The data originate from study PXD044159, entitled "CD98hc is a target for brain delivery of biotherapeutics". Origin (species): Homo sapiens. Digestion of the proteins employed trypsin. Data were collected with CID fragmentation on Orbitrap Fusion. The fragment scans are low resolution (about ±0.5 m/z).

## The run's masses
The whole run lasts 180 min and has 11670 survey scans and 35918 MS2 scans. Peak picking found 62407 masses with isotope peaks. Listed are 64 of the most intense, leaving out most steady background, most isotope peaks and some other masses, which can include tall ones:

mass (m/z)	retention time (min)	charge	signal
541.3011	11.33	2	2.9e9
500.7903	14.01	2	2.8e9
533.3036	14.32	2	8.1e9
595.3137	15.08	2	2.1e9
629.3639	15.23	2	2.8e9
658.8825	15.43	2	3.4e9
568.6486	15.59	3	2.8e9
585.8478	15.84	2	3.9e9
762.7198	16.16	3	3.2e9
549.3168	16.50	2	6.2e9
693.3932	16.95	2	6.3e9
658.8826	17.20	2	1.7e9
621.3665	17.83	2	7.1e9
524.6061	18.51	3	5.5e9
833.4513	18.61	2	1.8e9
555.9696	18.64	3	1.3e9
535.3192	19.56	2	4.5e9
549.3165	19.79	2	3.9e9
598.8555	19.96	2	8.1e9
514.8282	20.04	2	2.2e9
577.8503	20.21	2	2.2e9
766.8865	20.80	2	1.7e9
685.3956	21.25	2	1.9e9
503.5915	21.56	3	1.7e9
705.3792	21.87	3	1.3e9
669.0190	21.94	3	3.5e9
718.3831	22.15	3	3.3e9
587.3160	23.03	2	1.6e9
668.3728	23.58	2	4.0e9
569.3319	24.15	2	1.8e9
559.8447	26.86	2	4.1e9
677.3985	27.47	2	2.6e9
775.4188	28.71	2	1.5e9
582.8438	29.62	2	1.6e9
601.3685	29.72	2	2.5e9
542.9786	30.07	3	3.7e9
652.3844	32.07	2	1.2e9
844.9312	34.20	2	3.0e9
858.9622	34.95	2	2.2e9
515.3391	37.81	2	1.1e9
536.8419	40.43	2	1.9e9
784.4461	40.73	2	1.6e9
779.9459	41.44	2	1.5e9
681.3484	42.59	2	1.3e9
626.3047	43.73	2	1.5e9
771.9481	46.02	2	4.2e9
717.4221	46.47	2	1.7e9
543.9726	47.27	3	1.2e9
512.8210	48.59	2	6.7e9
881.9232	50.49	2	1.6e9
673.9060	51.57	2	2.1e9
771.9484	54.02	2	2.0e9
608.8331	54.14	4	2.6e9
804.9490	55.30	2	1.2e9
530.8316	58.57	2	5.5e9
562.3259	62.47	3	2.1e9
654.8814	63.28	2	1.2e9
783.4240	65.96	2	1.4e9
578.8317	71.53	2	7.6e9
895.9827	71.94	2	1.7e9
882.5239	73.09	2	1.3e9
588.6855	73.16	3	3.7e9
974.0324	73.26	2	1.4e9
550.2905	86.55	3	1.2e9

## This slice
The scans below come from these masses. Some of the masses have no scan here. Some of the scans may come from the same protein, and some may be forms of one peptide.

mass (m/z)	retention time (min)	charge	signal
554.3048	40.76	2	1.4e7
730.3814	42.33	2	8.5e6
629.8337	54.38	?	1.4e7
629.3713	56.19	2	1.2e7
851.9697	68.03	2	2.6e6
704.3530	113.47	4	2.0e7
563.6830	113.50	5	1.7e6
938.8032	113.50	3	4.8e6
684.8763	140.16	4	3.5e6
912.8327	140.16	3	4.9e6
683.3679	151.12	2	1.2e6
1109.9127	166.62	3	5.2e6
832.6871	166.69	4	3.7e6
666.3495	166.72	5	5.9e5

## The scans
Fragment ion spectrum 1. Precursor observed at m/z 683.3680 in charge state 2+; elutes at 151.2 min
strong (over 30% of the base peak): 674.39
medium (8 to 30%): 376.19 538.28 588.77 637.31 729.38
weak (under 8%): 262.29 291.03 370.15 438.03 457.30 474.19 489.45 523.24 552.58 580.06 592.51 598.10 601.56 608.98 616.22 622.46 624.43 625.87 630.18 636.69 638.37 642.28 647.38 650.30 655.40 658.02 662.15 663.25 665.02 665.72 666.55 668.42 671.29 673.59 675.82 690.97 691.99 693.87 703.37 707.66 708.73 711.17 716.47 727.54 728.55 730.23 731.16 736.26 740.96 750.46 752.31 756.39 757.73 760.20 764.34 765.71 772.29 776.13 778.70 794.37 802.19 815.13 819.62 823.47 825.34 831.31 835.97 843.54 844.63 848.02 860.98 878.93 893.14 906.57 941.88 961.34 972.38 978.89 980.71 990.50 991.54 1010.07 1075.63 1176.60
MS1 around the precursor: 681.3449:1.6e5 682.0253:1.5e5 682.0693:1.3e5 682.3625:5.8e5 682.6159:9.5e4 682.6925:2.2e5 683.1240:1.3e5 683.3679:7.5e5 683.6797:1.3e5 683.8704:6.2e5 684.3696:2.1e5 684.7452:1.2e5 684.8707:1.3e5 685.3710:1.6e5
Putative IDs:
#1 (+42.01)-M(+15.99)TPDLLNFK(+229.16) (99%)
Protein: Isoform 1 of TRIO and F-actin-binding protein (TRIOBP, Q9H2D6-5) (or a close relative)
Explained peaks: 376.19 -> y1, 523.24 -> y2, 538.28 -> y7 2+, 588.77 -> y8 2+, 616.22 -> b5, 637.31 -> y3, 638.37 -> y3 iso1, 674.39 -> p-H2O 2+, 729.38 -> b6, 730.23 -> b6 iso1, 750.46 -> y4, 825.34 -> b7-H2O, 843.54 -> b7, 844.63 -> b7 iso1, 990.50 -> b8, 991.54 -> b8 iso1, 1075.63 -> y7, 1176.60 -> y8

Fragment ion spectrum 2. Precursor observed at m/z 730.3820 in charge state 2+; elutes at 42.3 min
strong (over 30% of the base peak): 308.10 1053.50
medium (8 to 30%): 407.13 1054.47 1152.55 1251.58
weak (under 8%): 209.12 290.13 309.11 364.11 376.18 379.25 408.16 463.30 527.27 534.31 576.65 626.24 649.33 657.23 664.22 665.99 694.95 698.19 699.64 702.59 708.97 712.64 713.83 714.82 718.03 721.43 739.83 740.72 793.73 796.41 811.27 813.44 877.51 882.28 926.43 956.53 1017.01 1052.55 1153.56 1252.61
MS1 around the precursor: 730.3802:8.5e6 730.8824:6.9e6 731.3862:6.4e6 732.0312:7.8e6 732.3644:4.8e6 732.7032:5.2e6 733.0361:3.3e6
Putative IDs:
#1 AHVVPC(+57.02)FDASK(+229.16) (99%)
Protein: Filamin-A (FLNA, P21333)
Explained peaks: 209.12 -> b2, 290.13 -> b3-H2O, 308.10 -> b3, 379.25 -> a4, 407.13 -> b4, 408.16 -> b4 iso1, 463.30 -> y2, 527.27 -> y7 2+, 534.31 -> y3, 576.65 -> y8 2+, 649.33 -> y4, 694.95 -> y10 2+, 721.43 -> p-H2O 2+, 926.43 -> b8, 1053.50 -> y7, 1054.47 -> y7 iso1, 1152.55 -> y8, 1153.56 -> y8 iso1, 1251.58 -> y9, 1252.61 -> y9 iso1

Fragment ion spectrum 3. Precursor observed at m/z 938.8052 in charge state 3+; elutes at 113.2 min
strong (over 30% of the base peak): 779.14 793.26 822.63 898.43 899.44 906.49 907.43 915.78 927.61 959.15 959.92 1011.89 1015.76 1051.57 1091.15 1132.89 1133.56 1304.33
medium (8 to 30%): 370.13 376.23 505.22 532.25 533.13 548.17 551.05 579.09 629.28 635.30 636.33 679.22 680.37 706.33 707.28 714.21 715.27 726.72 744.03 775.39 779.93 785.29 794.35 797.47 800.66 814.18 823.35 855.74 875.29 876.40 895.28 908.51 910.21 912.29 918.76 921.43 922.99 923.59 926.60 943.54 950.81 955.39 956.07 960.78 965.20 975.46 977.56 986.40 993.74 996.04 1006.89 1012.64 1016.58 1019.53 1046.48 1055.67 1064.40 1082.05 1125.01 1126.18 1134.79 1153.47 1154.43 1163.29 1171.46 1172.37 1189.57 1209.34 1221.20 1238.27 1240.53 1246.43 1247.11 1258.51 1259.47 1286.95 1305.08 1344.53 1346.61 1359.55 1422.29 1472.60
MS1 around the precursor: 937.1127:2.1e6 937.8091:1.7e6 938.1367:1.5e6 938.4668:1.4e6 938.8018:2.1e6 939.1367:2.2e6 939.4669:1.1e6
Putative IDs:
#1 AHDGGIYAISWSPDSTHLLSASGDK(+229.16) (99%)
Protein: WD repeat-containing protein 1 (WDR1, O75083)
Explained peaks: 376.23 -> y1, 635.30 -> y4, 706.33 -> y5, 714.21 -> b7, 775.39 -> y6-H2O or b23 3+, 779.14 -> y13 2+ or b15 2+, 785.29 -> b8, 793.26 -> y6 or y20 3+, 822.63 -> y14 2+, 898.43 -> b9 or b17 2+, 906.49 -> y7, 915.78 -> y15 2+, 955.39 -> b18 2+, 959.15 -> y16 2+, 1011.89 -> b19 2+, 1015.76 -> y17 2+, 1019.53 -> y8, 1132.89 -> y19 2+, 1153.47 -> b11-H2O or b23-H2O 2+, 1171.46 -> b11, 1189.57 -> y20 2+, 1258.51 -> b12

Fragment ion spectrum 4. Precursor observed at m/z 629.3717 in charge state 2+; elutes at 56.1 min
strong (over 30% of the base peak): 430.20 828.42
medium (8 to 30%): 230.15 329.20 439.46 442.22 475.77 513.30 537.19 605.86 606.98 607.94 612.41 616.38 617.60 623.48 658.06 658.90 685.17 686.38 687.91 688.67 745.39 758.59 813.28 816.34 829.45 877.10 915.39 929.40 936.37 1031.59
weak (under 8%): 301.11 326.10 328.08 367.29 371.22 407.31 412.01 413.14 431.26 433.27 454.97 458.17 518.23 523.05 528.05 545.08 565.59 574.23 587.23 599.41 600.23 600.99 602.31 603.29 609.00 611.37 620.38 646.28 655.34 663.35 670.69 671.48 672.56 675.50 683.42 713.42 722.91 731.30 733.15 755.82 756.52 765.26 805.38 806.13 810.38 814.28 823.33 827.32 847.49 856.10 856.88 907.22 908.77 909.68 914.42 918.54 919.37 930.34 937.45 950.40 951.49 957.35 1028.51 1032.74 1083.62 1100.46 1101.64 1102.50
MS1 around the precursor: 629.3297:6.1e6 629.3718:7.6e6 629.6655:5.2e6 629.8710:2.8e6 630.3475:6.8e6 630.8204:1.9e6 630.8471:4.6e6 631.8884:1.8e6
Putative IDs:
#1 (+229.16)-VLAVTDSPAR (99%)
Protein: Solute carrier organic anion transporter family member 2B1 (SLCO2B1, O94956)
Explained peaks: 301.11 -> a1, 326.10 -> y3-NH3, 329.20 -> b1, 413.14 -> y4-NH3, 430.20 -> y4, 431.26 -> y4 iso1, 442.22 -> b2, 513.30 -> b3, 612.41 -> b4, 646.28 -> y6, 713.42 -> b5, 745.39 -> y7, 810.38 -> b6-H2O, 816.34 -> y8, 828.42 -> b6, 829.45 -> b6 iso1, 915.39 -> b7, 929.40 -> y9, 930.34 -> y9 iso1, 1083.62 -> b9

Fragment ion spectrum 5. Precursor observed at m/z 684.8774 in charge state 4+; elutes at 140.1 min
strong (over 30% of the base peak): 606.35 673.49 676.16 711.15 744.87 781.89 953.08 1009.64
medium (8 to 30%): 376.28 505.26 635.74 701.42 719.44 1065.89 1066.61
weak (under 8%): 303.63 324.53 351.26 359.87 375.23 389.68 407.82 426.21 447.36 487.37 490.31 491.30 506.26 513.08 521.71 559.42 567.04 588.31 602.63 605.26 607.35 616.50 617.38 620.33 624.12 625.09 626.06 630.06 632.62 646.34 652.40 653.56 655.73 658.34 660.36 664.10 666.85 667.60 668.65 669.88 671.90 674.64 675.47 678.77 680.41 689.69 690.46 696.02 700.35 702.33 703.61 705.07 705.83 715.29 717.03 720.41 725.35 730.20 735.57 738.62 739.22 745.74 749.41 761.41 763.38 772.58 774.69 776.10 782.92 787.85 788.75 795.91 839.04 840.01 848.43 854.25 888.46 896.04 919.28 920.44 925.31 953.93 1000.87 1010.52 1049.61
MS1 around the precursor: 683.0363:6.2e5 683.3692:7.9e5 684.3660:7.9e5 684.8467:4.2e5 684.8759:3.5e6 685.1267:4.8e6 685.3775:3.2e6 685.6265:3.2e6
Putative IDs:
#1 (+229.16)-NVLVTLYERDEDNNLLTEK(+229.16) (99%)
Protein: SPARC (SPARC, P09486)
Explained peaks: 376.28 -> y1, 426.21 -> b2-NH3, 505.26 -> y2, 506.26 -> y2 iso1, 606.35 -> y3, 607.35 -> y3 iso1, 701.42 -> y4-H2O or y10-H2O 2+, 719.44 -> y4, 720.41 -> y4 iso1, 781.89 -> b11 2+, 839.04 -> b12 2+, 896.04 -> b13 2+, 953.08 -> b14 2+, 1009.64 -> b15 2+, 1065.89 -> b16 2+

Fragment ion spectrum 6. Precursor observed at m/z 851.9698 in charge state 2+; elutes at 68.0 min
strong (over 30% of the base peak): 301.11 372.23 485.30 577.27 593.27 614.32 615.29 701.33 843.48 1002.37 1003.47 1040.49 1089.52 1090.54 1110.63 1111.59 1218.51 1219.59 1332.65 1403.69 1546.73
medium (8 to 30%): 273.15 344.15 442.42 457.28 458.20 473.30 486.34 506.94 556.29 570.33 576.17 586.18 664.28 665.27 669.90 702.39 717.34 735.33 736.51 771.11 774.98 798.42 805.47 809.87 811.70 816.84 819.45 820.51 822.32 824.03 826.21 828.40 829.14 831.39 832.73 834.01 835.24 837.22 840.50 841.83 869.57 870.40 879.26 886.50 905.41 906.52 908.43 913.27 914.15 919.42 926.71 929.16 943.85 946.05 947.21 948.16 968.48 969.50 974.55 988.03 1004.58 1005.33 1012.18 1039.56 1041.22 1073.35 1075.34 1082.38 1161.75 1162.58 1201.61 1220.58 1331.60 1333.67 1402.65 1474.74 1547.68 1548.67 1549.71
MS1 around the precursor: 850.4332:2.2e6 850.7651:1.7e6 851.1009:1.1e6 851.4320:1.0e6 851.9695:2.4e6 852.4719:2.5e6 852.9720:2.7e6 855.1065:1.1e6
Putative IDs:
#1 (+229.16)-AAIESPAVAAPAYSR (99%)
Protein: Heat shock protein beta-1 (HSPB1, P04792)
Explained peaks: 273.15 -> a1, 301.11 -> b1, 344.15 -> a2, 372.23 -> b2, 457.28 -> a3, 485.30 -> b3, 486.34 -> b3 iso1, 593.27 -> y5, 614.32 -> b4, 615.29 -> b4 iso1, 664.28 -> y6, 701.33 -> b5, 702.39 -> b5 iso1, 717.34 -> y7-H2O, 735.33 -> y7, 798.42 -> b6, 869.57 -> b7, 905.41 -> y9, 968.48 -> b8, 1002.37 -> y10, 1039.56 -> b9, 1089.52 -> y11, 1110.63 -> b10, 1218.51 -> y12, 1331.60 -> y13, 1402.65 -> y14

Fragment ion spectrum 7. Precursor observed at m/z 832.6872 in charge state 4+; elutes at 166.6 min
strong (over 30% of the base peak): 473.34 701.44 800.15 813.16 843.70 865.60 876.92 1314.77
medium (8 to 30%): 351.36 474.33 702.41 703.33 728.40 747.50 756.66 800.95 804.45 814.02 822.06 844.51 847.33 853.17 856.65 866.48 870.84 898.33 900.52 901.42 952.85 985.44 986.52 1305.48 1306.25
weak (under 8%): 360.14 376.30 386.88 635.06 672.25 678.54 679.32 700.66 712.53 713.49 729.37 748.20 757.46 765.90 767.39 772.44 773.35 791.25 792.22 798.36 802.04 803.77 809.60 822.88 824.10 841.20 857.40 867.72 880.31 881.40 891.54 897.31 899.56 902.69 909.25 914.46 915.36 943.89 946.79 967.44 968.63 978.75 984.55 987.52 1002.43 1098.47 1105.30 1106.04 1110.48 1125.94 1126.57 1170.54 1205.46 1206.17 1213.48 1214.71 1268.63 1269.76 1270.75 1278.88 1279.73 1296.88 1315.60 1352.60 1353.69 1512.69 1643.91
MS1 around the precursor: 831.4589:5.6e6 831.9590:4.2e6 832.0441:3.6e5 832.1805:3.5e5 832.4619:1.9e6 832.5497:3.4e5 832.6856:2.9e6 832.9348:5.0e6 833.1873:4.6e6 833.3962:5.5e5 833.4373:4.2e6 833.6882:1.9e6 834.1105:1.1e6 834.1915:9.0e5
Putative IDs:
#1 YTLPPGVDPTQVSSSLSPEGTLTVEAPMPK(+229.16) (90%)
Protein: Heat shock protein beta-1 (HSPB1, P04792)
Explained peaks: 351.36 -> y4 2+, 376.30 -> y1, 473.34 -> y2, 474.33 -> y2 iso1, 701.44 -> y4, 702.41 -> y4 iso1, 728.40 -> b7, 729.37 -> b7 iso1, 756.66 -> b15-H2O 2+, 772.44 -> y5, 773.35 -> y5 iso1, 800.15 -> y13 2+, 813.16 -> b16-H2O 2+, 822.06 -> b16 2+, 843.70 -> y14 2+ or b8, 856.65 -> b17-H2O 2+, 865.60 -> b17 2+, 1214.71 -> y9, 1268.63 -> b12, 1305.48 -> b26-H2O 2+

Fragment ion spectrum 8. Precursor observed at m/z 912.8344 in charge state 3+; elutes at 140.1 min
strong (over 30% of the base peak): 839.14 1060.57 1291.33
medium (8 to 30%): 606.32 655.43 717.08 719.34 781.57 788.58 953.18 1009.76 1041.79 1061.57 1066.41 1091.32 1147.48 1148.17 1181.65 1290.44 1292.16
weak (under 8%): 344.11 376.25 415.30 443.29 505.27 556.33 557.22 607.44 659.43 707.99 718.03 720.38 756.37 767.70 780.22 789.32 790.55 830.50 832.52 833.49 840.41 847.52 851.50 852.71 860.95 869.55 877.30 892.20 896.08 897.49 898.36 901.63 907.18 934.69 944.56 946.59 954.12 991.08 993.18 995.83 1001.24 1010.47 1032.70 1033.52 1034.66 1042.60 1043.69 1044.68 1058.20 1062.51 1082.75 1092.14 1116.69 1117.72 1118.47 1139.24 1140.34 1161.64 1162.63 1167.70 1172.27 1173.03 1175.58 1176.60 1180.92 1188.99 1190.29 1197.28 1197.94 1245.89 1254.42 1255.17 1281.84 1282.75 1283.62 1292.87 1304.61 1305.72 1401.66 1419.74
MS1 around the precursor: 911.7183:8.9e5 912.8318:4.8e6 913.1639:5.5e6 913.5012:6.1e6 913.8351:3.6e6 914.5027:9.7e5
Same neutral mass as scan 5, at another charge and at about the same time. Shared peaks include that scan's b11 2+, b12 2+, b14 2+, b15 2+, y1, y2, y3 and y4.
Putative IDs:
#1 (+229.16)-NVLVTLYERDEDNNLLTEK(+229.16) (99%)
Protein: SPARC (SPARC, P09486)
Explained peaks: 344.11 -> b1, 376.25 -> y1, 415.30 -> a2, 443.29 -> b2, 505.27 -> y2, 556.33 -> b3, 557.22 -> b3 iso1, 606.32 -> y3, 607.44 -> y3 iso1, 655.43 -> b4, 659.43 -> b9 2+, 717.08 -> b10 2+, 719.34 -> y4, 720.38 -> y4 iso1, 756.37 -> b5, 781.57 -> b11 2+, 788.58 -> y11 2+, 832.52 -> y5, 833.49 -> y5 iso1, 839.14 -> b12 2+, 851.50 -> b6-H2O, 869.55 -> b6, 946.59 -> y6, 953.18 -> b14 2+, 991.08 -> y14 2+, 1009.76 -> b15 2+, 1041.79 -> y15 2+, 1060.57 -> y7, 1061.57 -> y7 iso1, 1066.41 -> b16 2+, 1091.32 -> y16 2+, 1116.69 -> b17 2+, 1147.48 -> y17 2+, 1161.64 -> b8, 1162.63 -> b8 iso1, 1175.58 -> y8, 1176.60 -> y8 iso1, 1304.61 -> y9, 1305.72 -> y9 iso1, 1419.74 -> y10

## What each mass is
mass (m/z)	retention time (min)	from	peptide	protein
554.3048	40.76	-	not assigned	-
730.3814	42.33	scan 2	AHVVPC(+57.02)FDASK(+229.16)	FLNA
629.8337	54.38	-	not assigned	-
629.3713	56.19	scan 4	(+229.16)-VLAVTDSPAR	SLCO2B1
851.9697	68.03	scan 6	(+229.16)-AAIESPAVAAPAYSR	HSPB1
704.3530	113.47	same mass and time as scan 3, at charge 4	AHDGGIYAISWSPDSTHLLSASGDK(+229.16)	WDR1
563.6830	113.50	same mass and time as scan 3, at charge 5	AHDGGIYAISWSPDSTHLLSASGDK(+229.16)	WDR1
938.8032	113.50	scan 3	AHDGGIYAISWSPDSTHLLSASGDK(+229.16)	WDR1
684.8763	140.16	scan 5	(+229.16)-NVLVTLYERDEDNNLLTEK(+229.16)	SPARC
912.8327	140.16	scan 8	(+229.16)-NVLVTLYERDEDNNLLTEK(+229.16)	SPARC
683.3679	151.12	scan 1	(+42.01)-M(+15.99)TPDLLNFK(+229.16)	TRIOBP (or a close relative)
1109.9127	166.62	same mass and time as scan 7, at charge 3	YTLPPGVDPTQVSSSLSPEGTLTVEAPMPK(+229.16)	HSPB1
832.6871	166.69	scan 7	YTLPPGVDPTQVSSSLSPEGTLTVEAPMPK(+229.16)	HSPB1
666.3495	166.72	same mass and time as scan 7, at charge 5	YTLPPGVDPTQVSSSLSPEGTLTVEAPMPK(+229.16)	HSPB1

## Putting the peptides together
- Scans 6 and 7: 2 peptides of Heat shock protein beta-1 (HSPB1, P04792). These scans cover residues 61-75 and 142-171 of its 205 residues.